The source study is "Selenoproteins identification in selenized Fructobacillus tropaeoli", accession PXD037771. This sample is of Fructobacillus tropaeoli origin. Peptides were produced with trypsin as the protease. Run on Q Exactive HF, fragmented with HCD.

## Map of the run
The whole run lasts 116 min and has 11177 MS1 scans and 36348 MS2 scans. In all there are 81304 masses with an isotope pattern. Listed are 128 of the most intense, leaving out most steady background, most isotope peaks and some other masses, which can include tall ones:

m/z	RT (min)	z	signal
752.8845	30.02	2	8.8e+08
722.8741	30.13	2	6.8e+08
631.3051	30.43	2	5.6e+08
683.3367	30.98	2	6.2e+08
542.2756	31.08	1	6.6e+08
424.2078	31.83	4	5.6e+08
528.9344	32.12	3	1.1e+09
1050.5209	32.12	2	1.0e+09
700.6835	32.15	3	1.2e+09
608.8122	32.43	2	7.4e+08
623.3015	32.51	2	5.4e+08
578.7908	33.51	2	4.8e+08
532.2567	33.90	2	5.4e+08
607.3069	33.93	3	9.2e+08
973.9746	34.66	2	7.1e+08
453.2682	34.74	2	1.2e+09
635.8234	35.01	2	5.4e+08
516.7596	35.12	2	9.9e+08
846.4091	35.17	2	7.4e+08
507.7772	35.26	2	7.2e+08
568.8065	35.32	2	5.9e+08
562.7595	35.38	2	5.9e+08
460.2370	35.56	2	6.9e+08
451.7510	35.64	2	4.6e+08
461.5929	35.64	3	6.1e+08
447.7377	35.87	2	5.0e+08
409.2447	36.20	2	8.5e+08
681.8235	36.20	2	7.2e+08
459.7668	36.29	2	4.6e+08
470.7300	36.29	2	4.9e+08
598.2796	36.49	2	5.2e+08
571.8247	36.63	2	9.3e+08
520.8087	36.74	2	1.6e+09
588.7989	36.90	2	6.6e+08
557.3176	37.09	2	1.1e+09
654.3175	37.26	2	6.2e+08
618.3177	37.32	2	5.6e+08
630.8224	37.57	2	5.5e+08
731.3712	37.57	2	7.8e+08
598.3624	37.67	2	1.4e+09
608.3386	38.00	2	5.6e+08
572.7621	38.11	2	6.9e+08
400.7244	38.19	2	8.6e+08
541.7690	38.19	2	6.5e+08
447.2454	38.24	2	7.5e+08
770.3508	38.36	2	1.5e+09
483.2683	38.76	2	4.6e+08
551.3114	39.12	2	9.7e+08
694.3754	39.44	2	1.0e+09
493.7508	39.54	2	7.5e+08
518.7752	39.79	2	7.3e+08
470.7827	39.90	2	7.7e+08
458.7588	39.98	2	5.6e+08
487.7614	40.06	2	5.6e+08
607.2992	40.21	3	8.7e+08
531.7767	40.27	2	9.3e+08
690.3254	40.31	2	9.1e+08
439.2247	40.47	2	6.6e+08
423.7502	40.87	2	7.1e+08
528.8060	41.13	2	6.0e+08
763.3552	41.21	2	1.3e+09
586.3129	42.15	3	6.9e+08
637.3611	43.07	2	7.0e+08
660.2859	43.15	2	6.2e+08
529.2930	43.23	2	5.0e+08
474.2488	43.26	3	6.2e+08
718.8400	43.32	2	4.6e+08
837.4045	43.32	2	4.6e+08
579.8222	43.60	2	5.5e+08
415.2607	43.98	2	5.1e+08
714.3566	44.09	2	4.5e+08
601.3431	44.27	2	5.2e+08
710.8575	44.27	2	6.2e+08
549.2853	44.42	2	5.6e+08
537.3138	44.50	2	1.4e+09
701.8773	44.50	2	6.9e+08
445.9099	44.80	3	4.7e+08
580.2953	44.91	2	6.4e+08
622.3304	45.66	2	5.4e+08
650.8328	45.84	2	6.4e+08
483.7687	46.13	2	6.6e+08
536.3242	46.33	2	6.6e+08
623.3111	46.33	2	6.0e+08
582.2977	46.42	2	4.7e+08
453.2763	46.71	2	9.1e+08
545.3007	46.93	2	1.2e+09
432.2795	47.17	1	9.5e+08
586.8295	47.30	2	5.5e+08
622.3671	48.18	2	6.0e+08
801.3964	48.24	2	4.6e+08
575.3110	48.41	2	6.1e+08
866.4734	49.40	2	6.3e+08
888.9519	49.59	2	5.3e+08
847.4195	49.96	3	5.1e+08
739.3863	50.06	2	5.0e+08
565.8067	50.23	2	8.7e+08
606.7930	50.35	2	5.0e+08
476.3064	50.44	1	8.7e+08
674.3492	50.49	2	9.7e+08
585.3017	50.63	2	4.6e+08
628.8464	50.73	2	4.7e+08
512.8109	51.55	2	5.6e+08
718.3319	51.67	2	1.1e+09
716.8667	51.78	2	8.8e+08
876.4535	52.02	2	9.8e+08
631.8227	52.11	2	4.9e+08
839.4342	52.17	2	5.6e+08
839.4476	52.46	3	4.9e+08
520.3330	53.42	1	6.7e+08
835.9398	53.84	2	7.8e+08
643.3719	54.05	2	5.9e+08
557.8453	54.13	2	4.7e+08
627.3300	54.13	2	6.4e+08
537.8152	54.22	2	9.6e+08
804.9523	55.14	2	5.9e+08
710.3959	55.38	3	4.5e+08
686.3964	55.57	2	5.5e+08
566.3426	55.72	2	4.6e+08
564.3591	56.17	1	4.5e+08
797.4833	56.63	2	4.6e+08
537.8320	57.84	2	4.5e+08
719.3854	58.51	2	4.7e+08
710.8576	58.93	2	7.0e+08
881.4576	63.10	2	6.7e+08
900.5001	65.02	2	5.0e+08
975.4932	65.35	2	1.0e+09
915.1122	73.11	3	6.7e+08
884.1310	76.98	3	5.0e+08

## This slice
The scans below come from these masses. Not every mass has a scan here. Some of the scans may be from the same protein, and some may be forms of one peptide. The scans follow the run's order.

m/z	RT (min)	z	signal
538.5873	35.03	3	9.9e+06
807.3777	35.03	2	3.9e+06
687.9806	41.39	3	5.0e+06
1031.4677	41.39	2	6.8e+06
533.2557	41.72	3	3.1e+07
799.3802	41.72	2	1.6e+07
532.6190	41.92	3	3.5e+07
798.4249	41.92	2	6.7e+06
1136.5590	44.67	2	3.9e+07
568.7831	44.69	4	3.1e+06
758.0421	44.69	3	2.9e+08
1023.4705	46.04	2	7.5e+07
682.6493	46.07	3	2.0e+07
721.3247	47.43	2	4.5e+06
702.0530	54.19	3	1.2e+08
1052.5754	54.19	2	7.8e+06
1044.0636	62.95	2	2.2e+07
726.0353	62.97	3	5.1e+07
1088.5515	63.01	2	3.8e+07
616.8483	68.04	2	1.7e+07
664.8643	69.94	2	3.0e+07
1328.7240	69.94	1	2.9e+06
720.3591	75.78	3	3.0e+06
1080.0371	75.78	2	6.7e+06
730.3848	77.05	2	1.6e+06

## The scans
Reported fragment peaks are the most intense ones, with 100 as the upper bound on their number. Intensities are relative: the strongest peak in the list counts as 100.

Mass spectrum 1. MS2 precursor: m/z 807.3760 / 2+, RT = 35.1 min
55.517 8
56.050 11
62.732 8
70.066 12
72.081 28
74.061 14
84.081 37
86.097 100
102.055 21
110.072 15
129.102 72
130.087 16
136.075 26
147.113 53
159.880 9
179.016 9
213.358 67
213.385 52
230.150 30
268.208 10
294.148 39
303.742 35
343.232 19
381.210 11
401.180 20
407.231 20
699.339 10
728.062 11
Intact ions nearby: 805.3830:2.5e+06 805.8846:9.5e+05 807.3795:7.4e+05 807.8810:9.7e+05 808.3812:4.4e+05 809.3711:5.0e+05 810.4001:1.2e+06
Labelled peaks: 86.097 immonium L/I, 129.102 y1-H2O, 147.113 y1, 294.148 y2, 84.081 immonium K-NH3, 230.150 y2-CH4SO, 136.075 immonium Y, 102.055 immonium E, 407.231 y3, 401.180 b3, 343.232 y3-CH4SO, 130.087 y1-NH3, 74.061 immonium T, 699.339 b6
Best match: REDGQLDTYELM(+15.99)K, good
Source protein: DNA-directed RNA polymerase subunit beta (rpoB, A0A3F3HHE0)

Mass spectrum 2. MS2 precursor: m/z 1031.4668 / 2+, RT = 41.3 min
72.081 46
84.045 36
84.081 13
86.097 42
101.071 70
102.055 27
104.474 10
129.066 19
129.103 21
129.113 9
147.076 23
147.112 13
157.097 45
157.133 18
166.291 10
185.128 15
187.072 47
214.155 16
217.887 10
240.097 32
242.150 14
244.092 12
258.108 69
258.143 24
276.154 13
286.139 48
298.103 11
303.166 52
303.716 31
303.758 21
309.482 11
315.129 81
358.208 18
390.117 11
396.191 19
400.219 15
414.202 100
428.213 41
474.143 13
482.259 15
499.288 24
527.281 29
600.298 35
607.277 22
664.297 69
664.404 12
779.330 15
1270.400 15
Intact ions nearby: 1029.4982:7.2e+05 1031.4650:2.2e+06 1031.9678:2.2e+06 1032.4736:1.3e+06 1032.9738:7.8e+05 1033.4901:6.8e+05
Labelled peaks: 414.202 b4, 315.129 GEQ internal, 101.071 immonium Q, 664.297 y6, 286.139 b3, 72.081 immonium V, 157.097 b2, 86.097 immonium L/I, 428.213 GEQI internal, 84.045 immonium E-H2O, 600.298 y6-CH4SO, 527.281 b5, 102.055 immonium E, 258.143 a3, 499.288 a5, 607.277 y5, 129.103 a2, 396.191 b4-H2O, 779.330 y7, 276.154 y2, 84.081 immonium K-NH3, 474.143 DDDQ internal, 147.112 y1, 244.092 ADG internal
Best match: VGEQIDDDQVLADGPSM(+15.99)EK, firm
Source protein: DNA-directed RNA polymerase subunit beta (rpoB, A0A3F3HHE0)

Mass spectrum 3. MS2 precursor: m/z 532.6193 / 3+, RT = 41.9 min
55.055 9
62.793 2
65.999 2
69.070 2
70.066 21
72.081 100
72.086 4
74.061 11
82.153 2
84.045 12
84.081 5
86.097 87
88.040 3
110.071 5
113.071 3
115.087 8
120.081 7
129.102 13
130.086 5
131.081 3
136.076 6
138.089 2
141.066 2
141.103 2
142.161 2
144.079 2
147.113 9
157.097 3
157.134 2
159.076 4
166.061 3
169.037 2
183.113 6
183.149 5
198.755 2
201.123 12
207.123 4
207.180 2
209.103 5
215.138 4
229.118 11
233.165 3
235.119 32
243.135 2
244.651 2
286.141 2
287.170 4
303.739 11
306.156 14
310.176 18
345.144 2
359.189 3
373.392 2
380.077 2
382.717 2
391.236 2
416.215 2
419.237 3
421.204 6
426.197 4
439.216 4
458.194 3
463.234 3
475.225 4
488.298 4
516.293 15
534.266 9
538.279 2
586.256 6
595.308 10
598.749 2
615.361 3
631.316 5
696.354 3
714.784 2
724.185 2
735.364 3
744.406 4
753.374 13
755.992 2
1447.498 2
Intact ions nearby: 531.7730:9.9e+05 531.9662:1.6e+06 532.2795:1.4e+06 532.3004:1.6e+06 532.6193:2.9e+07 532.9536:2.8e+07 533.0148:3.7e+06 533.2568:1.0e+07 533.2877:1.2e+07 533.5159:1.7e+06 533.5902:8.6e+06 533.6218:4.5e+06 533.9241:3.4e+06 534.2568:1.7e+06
Labelled peaks: 72.081 immonium V, 86.097 immonium L/I, 235.119 PH internal, 70.066 immonium P, 310.176 y2, 516.293 PHAPI internal, 306.156 PHA internal, 753.374 y7, 129.102 y1-H2O, 201.123 a2, 84.045 immonium E-H2O, 229.118 b2, 74.061 y1++, 595.308 y5, 534.266 b5, 147.113 y1, 421.204 y3-H2O, 136.076 immonium Y, 209.103 HA internal, 631.316 b6, 110.071 immonium H, 84.081 immonium K-NH3, 130.086 y1-NH3, 439.216 y3, 744.406 b7, 207.123 PH-CO internal, 159.076 GT internal, 88.040 immonium D, 157.097 VG internal, 131.081 GT-CO internal, 463.234 b4, 735.364 y7-H2O, 696.354 y6, 419.237 HAPI internal, 615.361 PHAPIV internal, 286.141 GVE internal, 141.066 GT-H2O internal, 538.279 y4
Best match: LDPHAPIVGTGVEYK, firm
Source protein: DNA-directed RNA polymerase subunit beta (rpoB, A0A3F3HHE0)

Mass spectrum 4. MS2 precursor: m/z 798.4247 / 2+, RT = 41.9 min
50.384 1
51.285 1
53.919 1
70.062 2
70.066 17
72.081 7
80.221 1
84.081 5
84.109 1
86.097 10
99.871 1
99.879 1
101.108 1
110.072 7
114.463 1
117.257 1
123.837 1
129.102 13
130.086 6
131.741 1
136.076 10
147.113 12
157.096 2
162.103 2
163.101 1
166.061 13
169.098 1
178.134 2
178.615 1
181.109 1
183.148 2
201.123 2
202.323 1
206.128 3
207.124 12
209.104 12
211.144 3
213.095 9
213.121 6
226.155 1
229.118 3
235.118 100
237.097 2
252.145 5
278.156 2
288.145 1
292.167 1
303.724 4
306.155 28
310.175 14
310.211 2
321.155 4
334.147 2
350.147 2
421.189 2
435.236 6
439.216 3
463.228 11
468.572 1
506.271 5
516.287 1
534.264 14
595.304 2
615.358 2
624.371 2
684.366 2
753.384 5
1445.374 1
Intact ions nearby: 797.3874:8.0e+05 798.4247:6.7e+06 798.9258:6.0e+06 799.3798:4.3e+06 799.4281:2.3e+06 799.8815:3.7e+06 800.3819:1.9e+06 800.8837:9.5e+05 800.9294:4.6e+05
Same neutral mass as scan 3, at another charge and at about the same time. Shared peaks include scan 3's b2, b4, b5, y1, y2, y3, y5 and y7.
Labelled peaks: 306.155 PHA internal, 70.066 immonium P, 534.264 b5, 310.175 y2, 129.102 y1-H2O, 147.113 y1, 463.228 b4, 86.097 immonium L/I, 136.076 immonium Y, 72.081 immonium V, 110.072 immonium H, 435.236 a4, 130.086 y1-NH3, 753.384 y7, 84.081 immonium K-NH3, 506.271 a5, 439.216 y3, 229.118 b2, 684.366 y13++, 201.123 a2, 595.304 y5, 310.211 PIV internal, 350.147 DPH internal, 615.358 PHAPIV internal, 101.108 immonium K, 516.287 PHAPI internal
Best match: LDPHAPIVGTGVEYK, firm
Source protein: DNA-directed RNA polymerase subunit beta (rpoB, A0A3F3HHE0)

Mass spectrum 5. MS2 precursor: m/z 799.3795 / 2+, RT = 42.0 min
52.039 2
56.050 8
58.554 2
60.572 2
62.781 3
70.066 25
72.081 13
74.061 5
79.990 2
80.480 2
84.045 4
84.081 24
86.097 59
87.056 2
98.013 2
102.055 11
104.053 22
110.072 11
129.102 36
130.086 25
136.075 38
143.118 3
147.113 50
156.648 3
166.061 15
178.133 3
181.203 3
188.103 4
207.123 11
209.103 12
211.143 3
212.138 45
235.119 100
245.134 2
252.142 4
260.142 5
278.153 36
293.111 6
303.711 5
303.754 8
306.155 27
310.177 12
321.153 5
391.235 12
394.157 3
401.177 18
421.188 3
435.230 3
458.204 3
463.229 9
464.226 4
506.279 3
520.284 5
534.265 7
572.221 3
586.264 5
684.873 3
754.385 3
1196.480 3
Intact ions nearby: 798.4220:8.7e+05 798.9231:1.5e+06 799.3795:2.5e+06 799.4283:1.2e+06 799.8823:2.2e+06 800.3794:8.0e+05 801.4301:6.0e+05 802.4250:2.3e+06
Relative to scan 1, the neutral mass is about 15.99 Da lighter. Shared peaks include scan 1's b3 and y1. Moved by the same mass: scan 1's y2 to 278.153, y3 to 391.235.
Labelled peaks: 86.097 immonium L/I, 147.113 y1, 136.075 immonium Y, 129.102 y1-H2O, 278.153 y2, 130.086 y1-NH3, 84.081 immonium K-NH3, 104.053 immonium M, 401.177 b3, 391.235 y3, 102.055 immonium E, 260.142 y2-H2O, 74.061 immonium T, 520.284 y4, 586.264 b5, 84.045 immonium E-H2O, 458.204 b4
Best match: REDGQLDTYELMK, firm
Source protein: DNA-directed RNA polymerase subunit beta (rpoB, A0A3F3HHE0)

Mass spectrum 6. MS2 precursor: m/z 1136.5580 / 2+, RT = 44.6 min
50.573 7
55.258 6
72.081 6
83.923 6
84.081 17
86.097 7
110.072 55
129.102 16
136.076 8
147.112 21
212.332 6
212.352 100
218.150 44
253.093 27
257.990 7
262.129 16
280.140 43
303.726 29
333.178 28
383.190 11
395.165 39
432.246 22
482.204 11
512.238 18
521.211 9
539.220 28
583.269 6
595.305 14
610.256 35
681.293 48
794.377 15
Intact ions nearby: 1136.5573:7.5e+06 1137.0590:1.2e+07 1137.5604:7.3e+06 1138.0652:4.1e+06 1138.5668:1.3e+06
Labelled peaks: 110.072 immonium H, 681.293 b8, 218.150 y2, 280.140 b3, 395.165 b4, 610.256 b7, 539.220 b6, 333.178 y3, 253.093 HD internal, 432.246 y4, 147.112 y1, 512.238 PGEVE internal, 84.081 immonium K-NH3, 129.102 y1-H2O, 262.129 b3-H2O, 794.377 b9, 595.305 y5, 383.190 PGEV internal, 521.211 b6-H2O, 136.076 immonium Y, 86.097 immonium L/I, 72.081 immonium V
Best match: AAHDSGAAIISTAPGEVEYVDAK, firm
Source protein: DNA-directed RNA polymerase subunit beta (rpoB, A0A3F3HHE0)

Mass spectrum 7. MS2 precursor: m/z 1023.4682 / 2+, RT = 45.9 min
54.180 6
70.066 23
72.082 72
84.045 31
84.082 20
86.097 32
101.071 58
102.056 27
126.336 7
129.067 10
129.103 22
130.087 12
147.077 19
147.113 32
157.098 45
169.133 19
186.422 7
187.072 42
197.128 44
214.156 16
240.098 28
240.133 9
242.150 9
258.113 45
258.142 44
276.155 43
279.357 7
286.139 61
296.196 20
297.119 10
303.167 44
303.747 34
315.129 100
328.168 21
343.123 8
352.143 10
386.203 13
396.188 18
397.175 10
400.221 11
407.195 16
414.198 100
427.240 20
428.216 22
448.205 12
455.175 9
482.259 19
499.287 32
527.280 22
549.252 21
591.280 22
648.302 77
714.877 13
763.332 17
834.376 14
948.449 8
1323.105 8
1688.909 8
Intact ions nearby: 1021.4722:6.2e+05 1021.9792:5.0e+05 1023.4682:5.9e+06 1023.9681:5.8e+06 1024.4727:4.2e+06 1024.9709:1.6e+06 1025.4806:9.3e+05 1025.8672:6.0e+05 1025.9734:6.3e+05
Compared with scan 2, the neutral mass is about 16.00 Da lighter. Recurring here: that scan's b2, b3, b4, b5, y1 and y2. Moved by the same mass: scan 2's y5 to 591.280, y6 to 648.302, y7 to 763.332.
Labelled peaks: 414.198 b4, 315.129 GEQ internal, 648.302 y6, 72.082 immonium V, 286.139 b3, 101.071 immonium Q, 157.098 b2, 258.142 a3, 276.155 y2, 187.072 GE internal, 86.097 immonium L/I, 499.287 a5, 147.113 y1, 84.045 immonium E-H2O, 102.056 immonium E, 70.066 immonium P, 527.280 b5, 591.280 y5, 129.103 a2, 428.216 GEQI internal, 84.082 immonium K-NH3, 396.188 b4-H2O, 763.332 y7, 214.156 QI-CO internal, 407.195 y3, 386.203 a4, 130.087 y1-NH3, 297.119 GEQ-H2O internal, 397.175 b4-NH3, 242.150 QI internal
Best match: VGEQIDDDQVLADGPSMEK, firm
Source protein: DNA-directed RNA polymerase subunit beta (rpoB, A0A3F3HHE0)

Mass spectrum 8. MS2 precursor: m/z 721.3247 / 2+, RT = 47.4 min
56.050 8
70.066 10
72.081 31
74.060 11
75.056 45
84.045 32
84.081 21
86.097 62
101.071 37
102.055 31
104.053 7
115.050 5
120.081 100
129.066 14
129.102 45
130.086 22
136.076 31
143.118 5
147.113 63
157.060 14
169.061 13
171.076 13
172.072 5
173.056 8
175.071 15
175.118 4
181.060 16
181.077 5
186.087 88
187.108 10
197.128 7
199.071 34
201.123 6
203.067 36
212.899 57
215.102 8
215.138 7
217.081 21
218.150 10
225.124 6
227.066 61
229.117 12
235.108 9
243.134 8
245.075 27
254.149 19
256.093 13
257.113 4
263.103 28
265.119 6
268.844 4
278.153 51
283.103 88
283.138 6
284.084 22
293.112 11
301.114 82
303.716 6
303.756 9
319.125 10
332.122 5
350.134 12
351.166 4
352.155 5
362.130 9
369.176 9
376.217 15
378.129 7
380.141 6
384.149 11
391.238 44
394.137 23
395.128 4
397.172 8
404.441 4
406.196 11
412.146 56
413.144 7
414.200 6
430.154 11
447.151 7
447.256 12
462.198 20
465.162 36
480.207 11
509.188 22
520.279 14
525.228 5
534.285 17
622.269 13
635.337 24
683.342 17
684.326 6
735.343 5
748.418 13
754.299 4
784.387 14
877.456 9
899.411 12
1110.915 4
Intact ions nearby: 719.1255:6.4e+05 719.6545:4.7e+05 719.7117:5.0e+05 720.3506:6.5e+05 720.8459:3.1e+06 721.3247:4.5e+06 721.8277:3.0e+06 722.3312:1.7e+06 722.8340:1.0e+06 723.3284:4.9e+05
Relative to scan 5, this peptide measures about 156.11 Da lighter. The peaks in common include scan 5's y1, y2, y3 and y4. Shifted by that mass: that scan's b5 to 430.154 (b4 here).
Labelled peaks: 301.114 DGQ internal, 147.113 y1, 86.097 immonium L/I, 227.066 b2-H2O, 412.146 b4-H2O, 278.153 y2, 129.102 y1-H2O, 391.238 y3, 101.071 immonium Q, 84.045 immonium E-H2O, 136.076 immonium Y, 102.055 a1, 245.075 b2, 130.086 y1-NH3, 284.084 b3-H2O, 509.188 DTYE internal, 84.081 immonium K-NH3, 217.081 a2, 683.342 y5, 784.387 y6, 520.279 y4, 899.411 y7, 74.060 immonium T, 406.196 YEL internal, 430.154 b4, 104.053 immonium M, 414.200 DGQL internal, 380.141 DTY internal, 525.228 b5-H2O
Best match: EDGQLDTYELMK, good
Source protein: DNA-directed RNA polymerase subunit beta (rpoB, A0A3F3HHE0)
Probable second peptide in the scan: SDFDVELTSAGTAK (2+, m/z 720.85): 203.067 b2, 218.150 y2, 350.134 b3, 376.217 y4, 447.256 y5, 465.162 b4, 534.285 y6, 635.337 y7, 748.418 y8, 877.456 y9

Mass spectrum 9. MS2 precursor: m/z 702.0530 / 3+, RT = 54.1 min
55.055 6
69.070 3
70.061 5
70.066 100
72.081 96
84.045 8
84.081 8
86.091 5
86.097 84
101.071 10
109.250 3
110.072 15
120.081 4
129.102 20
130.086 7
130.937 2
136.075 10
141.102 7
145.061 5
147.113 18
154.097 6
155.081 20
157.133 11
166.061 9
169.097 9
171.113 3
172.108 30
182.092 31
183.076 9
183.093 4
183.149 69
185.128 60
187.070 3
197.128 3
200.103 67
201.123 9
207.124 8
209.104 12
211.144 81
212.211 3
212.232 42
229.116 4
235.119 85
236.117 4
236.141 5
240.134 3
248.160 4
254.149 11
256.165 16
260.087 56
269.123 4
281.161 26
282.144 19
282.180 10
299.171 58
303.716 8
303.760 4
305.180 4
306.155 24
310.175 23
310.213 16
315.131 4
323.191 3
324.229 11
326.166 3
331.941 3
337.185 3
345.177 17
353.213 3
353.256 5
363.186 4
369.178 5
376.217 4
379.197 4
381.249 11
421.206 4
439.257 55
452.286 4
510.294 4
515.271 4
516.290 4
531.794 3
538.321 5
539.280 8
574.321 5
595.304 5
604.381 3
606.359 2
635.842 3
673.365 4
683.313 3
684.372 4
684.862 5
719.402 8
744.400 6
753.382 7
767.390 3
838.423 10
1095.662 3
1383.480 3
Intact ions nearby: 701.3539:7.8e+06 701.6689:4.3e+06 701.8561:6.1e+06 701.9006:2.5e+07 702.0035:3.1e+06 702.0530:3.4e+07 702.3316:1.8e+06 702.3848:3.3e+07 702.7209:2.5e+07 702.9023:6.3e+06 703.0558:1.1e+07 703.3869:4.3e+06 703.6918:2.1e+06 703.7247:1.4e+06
Against scan 3, this peptide measures about 508.30 Da heavier. Shared peaks include that scan's y1, y2, y5 and y7.
Labelled peaks: 70.066 immonium P, 72.081 immonium V, 235.119 PH internal, 86.097 immonium L/I, 211.144 PL internal, 183.149 PL-CO internal, 200.103 b2, 299.171 b3, 439.257 PLLD internal, 182.092 b2-H2O, 172.108 a2, 281.161 b3-H2O, 306.155 PHA internal, 310.175 y2, 129.102 y1-H2O, 282.144 b3-NH3, 147.113 y1, 310.213 VPL internal, 110.072 immonium H, 209.104 HA internal, 324.229 PLL internal, 381.249 AVPL internal, 282.180 API internal, 136.075 immonium Y, 101.071 a1, 183.076 b2-NH3, 201.123 LD-CO internal, 169.097 AP internal, 719.402 b7-H2O, 84.081 immonium K-NH3, 207.124 PH-CO internal, 84.045 immonium E-H2O, 753.382 y7, 141.102 AP-CO internal, 130.086 y1-NH3, 595.304 y5, 421.206 y3-H2O, 684.372 y13++, 516.290 PHAPI internal, 379.197 b4-NH3, 183.093 b2-H2O isotope, 229.116 LD internal, 673.365 PLLDPH internal, 197.128 VP internal, 604.381 b6-H2O, 171.113 AV internal, 635.842 y12++, 531.794 y10++
Best match: QAVPLLDPHAPIVGTGVEYK, good
Source protein: DNA-directed RNA polymerase subunit beta (rpoB, A0A3F3HHE0)

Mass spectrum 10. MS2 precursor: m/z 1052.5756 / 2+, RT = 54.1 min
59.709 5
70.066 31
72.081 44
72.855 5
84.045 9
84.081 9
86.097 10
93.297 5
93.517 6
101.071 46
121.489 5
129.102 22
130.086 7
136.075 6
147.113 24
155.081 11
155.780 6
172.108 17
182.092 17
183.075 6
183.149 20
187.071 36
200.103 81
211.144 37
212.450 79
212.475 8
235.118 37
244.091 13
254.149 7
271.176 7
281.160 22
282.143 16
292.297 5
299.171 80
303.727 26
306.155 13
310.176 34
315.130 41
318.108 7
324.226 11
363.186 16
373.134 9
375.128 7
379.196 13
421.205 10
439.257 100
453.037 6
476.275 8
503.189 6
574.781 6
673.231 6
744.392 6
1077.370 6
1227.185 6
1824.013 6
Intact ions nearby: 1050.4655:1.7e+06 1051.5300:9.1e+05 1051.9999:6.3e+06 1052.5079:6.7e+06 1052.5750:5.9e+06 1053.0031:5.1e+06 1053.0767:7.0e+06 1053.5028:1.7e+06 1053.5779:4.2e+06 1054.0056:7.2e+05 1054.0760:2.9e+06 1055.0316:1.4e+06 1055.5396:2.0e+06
The same neutral mass as scan 9, in a different charge state and at about the same time. Shared peaks include that scan's b2, b3, y1 and y2.
Labelled peaks: 439.257 PLLD internal, 200.103 b2, 299.171 b3, 101.071 a1, 72.081 immonium V, 211.144 PL internal, 235.118 PH internal, 310.176 y2, 70.066 immonium P, 147.113 y1, 281.160 b3-H2O, 129.102 y1-H2O, 183.149 PL-CO internal, 182.092 b2-H2O, 172.108 a2, 282.143 b3-NH3, 306.155 PHA internal, 379.196 b4-NH3, 324.226 PLL internal, 86.097 immonium L/I, 421.205 y3-H2O, 84.045 immonium E-H2O, 84.081 immonium K-NH3, 271.176 a3, 130.086 y1-NH3, 136.075 immonium Y, 183.075 b2-NH3
Best match: QAVPLLDPHAPIVGTGVEYK, tentative
Source protein: DNA-directed RNA polymerase subunit beta (rpoB, A0A3F3HHE0), if the peptide is right
Probable second peptide in the scan: ADQMGEGEPGVDLGASIISEK (2+, m/z 1052.00): 187.071 b2, 315.130 b3, 363.186 y3, 476.275 y4, 503.189 b5

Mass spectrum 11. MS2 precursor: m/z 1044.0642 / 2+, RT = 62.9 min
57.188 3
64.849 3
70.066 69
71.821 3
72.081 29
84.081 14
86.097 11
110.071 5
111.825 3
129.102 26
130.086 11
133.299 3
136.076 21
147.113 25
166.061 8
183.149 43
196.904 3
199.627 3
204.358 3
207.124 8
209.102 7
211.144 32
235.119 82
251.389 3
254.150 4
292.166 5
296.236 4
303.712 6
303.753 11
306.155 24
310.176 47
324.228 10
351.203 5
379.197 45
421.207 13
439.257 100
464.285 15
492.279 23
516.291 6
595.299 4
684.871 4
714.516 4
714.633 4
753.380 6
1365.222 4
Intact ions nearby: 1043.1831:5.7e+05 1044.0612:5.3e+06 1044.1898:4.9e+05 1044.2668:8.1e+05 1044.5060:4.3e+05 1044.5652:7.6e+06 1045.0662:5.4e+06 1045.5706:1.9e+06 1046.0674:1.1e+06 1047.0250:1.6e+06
Relative to scan 9, the neutral mass is about 17.02 Da lighter. Shared peaks include that scan's y1, y2, y5 and y7.
Labelled peaks: 439.257 PLLD internal, 235.119 PH internal, 70.066 immonium P, 310.176 y2, 379.197 b4, 183.149 PL-CO internal, 211.144 PL internal, 72.081 immonium V, 129.102 y1-H2O, 147.113 y1, 306.155 PHA internal, 492.279 b5, 136.076 immonium Y, 464.285 a5, 84.081 immonium K-NH3, 421.207 y3-H2O, 130.086 y1-NH3, 86.097 immonium L/I, 324.228 PLL internal, 207.124 PH-CO internal, 209.102 HA internal, 753.380 y7, 516.291 PHAPI internal, 351.203 a4, 110.071 immonium H, 292.166 y2-H2O, 595.299 y5, 254.150 a3
Best match: (-17.03)-QAVPLLDPHAPIVGTGVEYK, good
Source protein: DNA-directed RNA polymerase subunit beta (rpoB, A0A3F3HHE0)

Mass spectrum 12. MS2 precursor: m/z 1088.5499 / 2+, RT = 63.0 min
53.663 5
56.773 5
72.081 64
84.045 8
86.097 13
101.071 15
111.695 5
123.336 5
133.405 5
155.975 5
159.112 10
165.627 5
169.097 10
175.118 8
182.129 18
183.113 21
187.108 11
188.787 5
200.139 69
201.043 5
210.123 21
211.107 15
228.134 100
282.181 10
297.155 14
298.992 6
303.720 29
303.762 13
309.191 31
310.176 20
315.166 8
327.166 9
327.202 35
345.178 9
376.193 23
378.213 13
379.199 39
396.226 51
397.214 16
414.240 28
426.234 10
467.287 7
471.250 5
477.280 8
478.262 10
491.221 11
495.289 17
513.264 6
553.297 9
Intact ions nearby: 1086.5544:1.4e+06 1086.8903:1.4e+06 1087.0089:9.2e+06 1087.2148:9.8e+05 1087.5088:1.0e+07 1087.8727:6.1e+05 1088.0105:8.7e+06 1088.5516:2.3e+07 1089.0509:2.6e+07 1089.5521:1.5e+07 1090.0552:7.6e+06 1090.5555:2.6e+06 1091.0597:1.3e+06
Labelled peaks: 228.134 b2, 200.139 a2, 72.081 immonium V, 396.226 b4-H2O, 327.202 b3, 309.191 b3-H2O, 376.193 y3, 210.123 b2-H2O, 310.176 b3-NH3, 495.289 b5-H2O, 101.071 a1, 211.107 b2-NH3, 86.097 immonium L/I, 187.108 VS internal, 491.221 y4, 169.097 VS-H2O internal, 159.112 VS-CO internal, 345.178 SVGT internal, 553.297 b6-NH3, 84.045 immonium E-H2O, 175.118 y1
Best match: QVVSVGTSVIPFLENDDSNR, good
Source protein: DNA-directed RNA polymerase subunit beta (rpoB, A0A3F3HHE0)

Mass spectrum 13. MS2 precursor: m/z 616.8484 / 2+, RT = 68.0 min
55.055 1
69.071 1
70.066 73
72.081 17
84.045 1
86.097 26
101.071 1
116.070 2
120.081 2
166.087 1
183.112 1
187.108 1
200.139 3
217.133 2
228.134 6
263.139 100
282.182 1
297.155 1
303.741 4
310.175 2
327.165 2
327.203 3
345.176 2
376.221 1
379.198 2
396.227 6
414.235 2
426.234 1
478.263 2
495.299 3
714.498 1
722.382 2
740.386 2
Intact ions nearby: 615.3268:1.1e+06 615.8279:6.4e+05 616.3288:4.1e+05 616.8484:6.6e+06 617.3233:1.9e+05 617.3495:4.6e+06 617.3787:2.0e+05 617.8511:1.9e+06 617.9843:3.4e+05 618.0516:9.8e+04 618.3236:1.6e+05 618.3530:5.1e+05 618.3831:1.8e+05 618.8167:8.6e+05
Labelled peaks: 263.139 y2, 70.066 immonium P, 86.097 immonium L/I, 72.081 immonium V, 396.227 b4-H2O, 228.134 b2, 200.139 a2, 327.203 b3, 414.235 b4, 310.175 b3-NH3, 740.386 b8-H2O, 345.176 SVGT internal, 120.081 immonium F, 101.071 a1, 376.221 y3, 187.108 VS internal, 84.045 immonium Q-NH3, 166.087 y1
Best match: QVVSVGTSVIPF, firm
Source protein: DNA-directed RNA polymerase subunit beta (rpoB, A0A3F3HHE0)

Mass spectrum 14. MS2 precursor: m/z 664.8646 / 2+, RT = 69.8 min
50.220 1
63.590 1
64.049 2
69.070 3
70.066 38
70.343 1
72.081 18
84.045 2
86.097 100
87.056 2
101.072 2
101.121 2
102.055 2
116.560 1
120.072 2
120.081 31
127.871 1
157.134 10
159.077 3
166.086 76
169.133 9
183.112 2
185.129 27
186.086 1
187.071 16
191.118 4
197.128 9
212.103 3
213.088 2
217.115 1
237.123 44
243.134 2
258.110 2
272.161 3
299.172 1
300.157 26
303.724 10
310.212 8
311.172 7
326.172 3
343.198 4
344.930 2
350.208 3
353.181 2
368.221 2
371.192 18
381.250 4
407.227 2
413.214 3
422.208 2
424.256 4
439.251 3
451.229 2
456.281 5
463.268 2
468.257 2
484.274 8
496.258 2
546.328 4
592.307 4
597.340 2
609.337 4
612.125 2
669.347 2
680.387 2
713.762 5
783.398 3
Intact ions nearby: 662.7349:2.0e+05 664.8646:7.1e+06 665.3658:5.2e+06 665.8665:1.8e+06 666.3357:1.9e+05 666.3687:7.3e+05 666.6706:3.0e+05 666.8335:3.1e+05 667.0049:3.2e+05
Labelled peaks: 86.097 immonium L/I, 166.086 y1, 237.123 y2, 70.066 immonium P, 120.081 immonium F, 185.129 LA internal, 300.157 b3, 371.192 b4, 72.081 immonium V, 187.071 b2, 157.134 LA-CO internal, 197.128 PV internal, 169.133 PV-CO internal, 310.212 PVI internal, 484.274 b5, 311.172 NPV internal, 456.281 a5, 381.250 PVIA internal, 424.256 NPVI internal, 546.328 y5, 343.198 a4, 159.077 a2, 350.208 y3, 413.214 LGQN internal, 272.161 a3, 783.398 b8, 212.103 NP internal, 87.056 immonium N, 84.045 immonium E-H2O, 243.134 EL internal, 102.055 immonium E, 101.072 immonium Q, 353.181 b4-H2O, 299.172 LGQ internal, 186.086 GQ internal
Best match: GELALGQNPVIAF, firm
Source protein: DNA-directed RNA polymerase subunit beta (rpoB, A0A3F3HHE0)

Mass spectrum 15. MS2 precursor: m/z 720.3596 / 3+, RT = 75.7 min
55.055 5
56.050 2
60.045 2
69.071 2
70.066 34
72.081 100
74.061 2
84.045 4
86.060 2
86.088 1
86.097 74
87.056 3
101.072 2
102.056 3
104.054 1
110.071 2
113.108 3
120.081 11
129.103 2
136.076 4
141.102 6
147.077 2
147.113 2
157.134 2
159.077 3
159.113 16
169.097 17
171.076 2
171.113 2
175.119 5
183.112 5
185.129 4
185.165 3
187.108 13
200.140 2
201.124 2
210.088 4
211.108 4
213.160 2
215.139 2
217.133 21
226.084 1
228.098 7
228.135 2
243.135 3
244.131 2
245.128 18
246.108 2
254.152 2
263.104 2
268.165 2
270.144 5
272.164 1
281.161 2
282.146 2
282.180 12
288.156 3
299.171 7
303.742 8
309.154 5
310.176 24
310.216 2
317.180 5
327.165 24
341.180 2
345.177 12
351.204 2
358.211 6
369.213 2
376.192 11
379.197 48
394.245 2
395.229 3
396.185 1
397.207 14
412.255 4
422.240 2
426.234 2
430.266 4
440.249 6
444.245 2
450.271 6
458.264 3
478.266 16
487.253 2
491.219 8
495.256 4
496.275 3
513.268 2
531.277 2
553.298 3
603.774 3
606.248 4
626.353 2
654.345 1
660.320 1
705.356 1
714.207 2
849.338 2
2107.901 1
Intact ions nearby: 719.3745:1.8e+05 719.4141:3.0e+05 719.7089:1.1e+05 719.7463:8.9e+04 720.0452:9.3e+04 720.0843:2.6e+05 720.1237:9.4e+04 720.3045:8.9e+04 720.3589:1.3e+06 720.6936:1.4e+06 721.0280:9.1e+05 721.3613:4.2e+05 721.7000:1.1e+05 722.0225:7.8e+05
Relative to scan 12, the neutral mass is about 17.03 Da lighter. Shared peaks include scan 12's y1, y3 and y4. Shifted by that mass: scan 12's b2 to 211.108, b3 to 310.176.
Labelled peaks: 72.081 immonium V, 86.097 immonium L/I, 379.197 b4-H2O, 70.066 immonium P, 310.176 b3, 217.133 PF-CO internal, 245.128 PF internal, 169.097 VS-H2O internal, 159.113 VS-CO internal, 478.266 b5-H2O, 397.207 b4, 187.108 VS internal, 282.180 a3, 345.177 SVGT internal, 376.192 y3, 120.081 immonium F, 491.219 y4, 228.098 GTS-H2O internal, 358.211 IPF internal, 183.112 a2, 270.144 TSV-H2O internal, 175.119 y1, 606.248 y5, 84.045 a1, 211.108 b2, 496.275 b5, 603.774 y10++, 243.135 LE internal, 553.298 b6, 102.056 immonium E, 159.077 GT internal, 87.056 immonium N, 185.165 VI-CO internal, 288.156 TSV internal, 215.139 LE-CO internal, 369.213 a4, 487.253 PFLE internal, 246.108 GTS internal, 626.353 a7, 74.061 immonium T, 244.131 SVG internal, 849.338 y7, 213.160 VI internal, 60.045 immonium S, 101.072 immonium Q, 654.345 b7, 660.320 y11++
Best match: (-17.03)-QVVSVGTSVIPFLENDDSNR, firm
Source protein: DNA-directed RNA polymerase subunit beta (rpoB, A0A3F3HHE0)

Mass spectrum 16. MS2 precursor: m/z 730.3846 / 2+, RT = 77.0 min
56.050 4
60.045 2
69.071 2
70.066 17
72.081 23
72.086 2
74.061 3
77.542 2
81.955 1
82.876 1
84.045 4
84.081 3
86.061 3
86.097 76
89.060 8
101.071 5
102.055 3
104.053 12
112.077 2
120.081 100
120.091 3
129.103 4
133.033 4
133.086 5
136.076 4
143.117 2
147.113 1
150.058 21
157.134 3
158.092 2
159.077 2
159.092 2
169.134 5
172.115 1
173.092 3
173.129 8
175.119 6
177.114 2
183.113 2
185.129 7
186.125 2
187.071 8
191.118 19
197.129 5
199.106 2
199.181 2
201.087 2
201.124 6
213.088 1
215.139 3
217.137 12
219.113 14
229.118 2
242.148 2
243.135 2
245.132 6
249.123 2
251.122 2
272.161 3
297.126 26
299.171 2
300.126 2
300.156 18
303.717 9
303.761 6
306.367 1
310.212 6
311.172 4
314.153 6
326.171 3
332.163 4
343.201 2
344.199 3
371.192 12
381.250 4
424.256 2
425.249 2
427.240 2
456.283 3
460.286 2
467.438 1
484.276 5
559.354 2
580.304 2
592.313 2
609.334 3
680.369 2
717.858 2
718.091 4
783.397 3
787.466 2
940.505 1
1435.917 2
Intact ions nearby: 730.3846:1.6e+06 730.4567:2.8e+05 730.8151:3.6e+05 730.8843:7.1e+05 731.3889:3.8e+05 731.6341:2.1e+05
Relative to scan 14, the neutral mass is about 131.04 Da heavier. Shared peaks include that scan's b2, b3, b4, b5 and b8. Moved by the same mass: scan 14's y1 to 297.126 (y2 here).
Labelled peaks: 120.081 immonium F, 86.097 immonium L/I, 297.126 y2, 72.081 immonium V, 150.058 y1, 191.118 AF-CO internal, 300.156 b3, 70.066 immonium P, 219.113 AF internal, 371.192 b4, 104.053 immonium M, 187.071 b2, 185.129 LA internal, 310.212 PVI internal, 197.129 PV internal, 484.276 b5, 169.134 PV-CO internal, 101.071 immonium Q, 381.250 PVIA internal, 311.172 NPV internal, 84.045 immonium E-H2O, 272.161 a3, 102.055 immonium E, 215.139 EL-CO internal, 783.397 b8, 456.283 a5, 157.134 LA-CO internal, 424.256 NPVI internal, 242.148 ALG internal, 299.171 LGQ internal, 243.135 EL internal, 159.077 a2
Best match: GELALGQNPVIAFM, firm
Source protein: DNA-directed RNA polymerase subunit beta (rpoB, A0A3F3HHE0)

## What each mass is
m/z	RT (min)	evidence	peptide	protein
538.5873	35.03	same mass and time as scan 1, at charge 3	REDGQLDTYELM(+15.99)K	rpoB
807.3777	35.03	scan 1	REDGQLDTYELM(+15.99)K	rpoB
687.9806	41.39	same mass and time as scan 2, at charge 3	VGEQIDDDQVLADGPSM(+15.99)EK	rpoB
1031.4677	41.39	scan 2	VGEQIDDDQVLADGPSM(+15.99)EK	rpoB
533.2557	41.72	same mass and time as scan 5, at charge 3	REDGQLDTYELMK	rpoB
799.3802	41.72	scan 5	REDGQLDTYELMK	rpoB
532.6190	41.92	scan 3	LDPHAPIVGTGVEYK	rpoB
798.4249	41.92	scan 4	LDPHAPIVGTGVEYK	rpoB
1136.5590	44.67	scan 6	AAHDSGAAIISTAPGEVEYVDAK	rpoB
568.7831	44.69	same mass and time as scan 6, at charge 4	AAHDSGAAIISTAPGEVEYVDAK	rpoB
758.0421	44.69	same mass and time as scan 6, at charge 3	AAHDSGAAIISTAPGEVEYVDAK	rpoB
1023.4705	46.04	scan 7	VGEQIDDDQVLADGPSMEK	rpoB
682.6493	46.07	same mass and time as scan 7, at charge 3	VGEQIDDDQVLADGPSMEK	rpoB
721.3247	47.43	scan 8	EDGQLDTYELMK	rpoB
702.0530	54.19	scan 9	QAVPLLDPHAPIVGTGVEYK	rpoB
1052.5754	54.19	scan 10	QAVPLLDPHAPIVGTGVEYK (uncertain)	rpoB, if the peptide is right
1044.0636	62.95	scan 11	(-17.03)-QAVPLLDPHAPIVGTGVEYK	rpoB
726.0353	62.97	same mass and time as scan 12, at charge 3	QVVSVGTSVIPFLENDDSNR	rpoB
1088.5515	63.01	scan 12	QVVSVGTSVIPFLENDDSNR	rpoB
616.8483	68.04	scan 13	QVVSVGTSVIPF	rpoB
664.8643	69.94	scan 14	GELALGQNPVIAF	rpoB
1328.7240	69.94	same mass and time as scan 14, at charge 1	GELALGQNPVIAF	rpoB
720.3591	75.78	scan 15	(-17.03)-QVVSVGTSVIPFLENDDSNR	rpoB
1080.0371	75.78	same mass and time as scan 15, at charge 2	(-17.03)-QVVSVGTSVIPFLENDDSNR	rpoB
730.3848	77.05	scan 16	GELALGQNPVIAFM	rpoB

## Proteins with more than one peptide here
- Scans 1, 2, 3, 4, 5, 6, 7, 8, 9, 11, 12, 13, 14, 15 and 16: 10 peptides of DNA-directed RNA polymerase subunit beta (rpoB, A0A3F3HHE0). These scans cover residues 623-642, 652-694, 700-712 and 730-762 of its 1205 residues. Scan 10 may belong here too.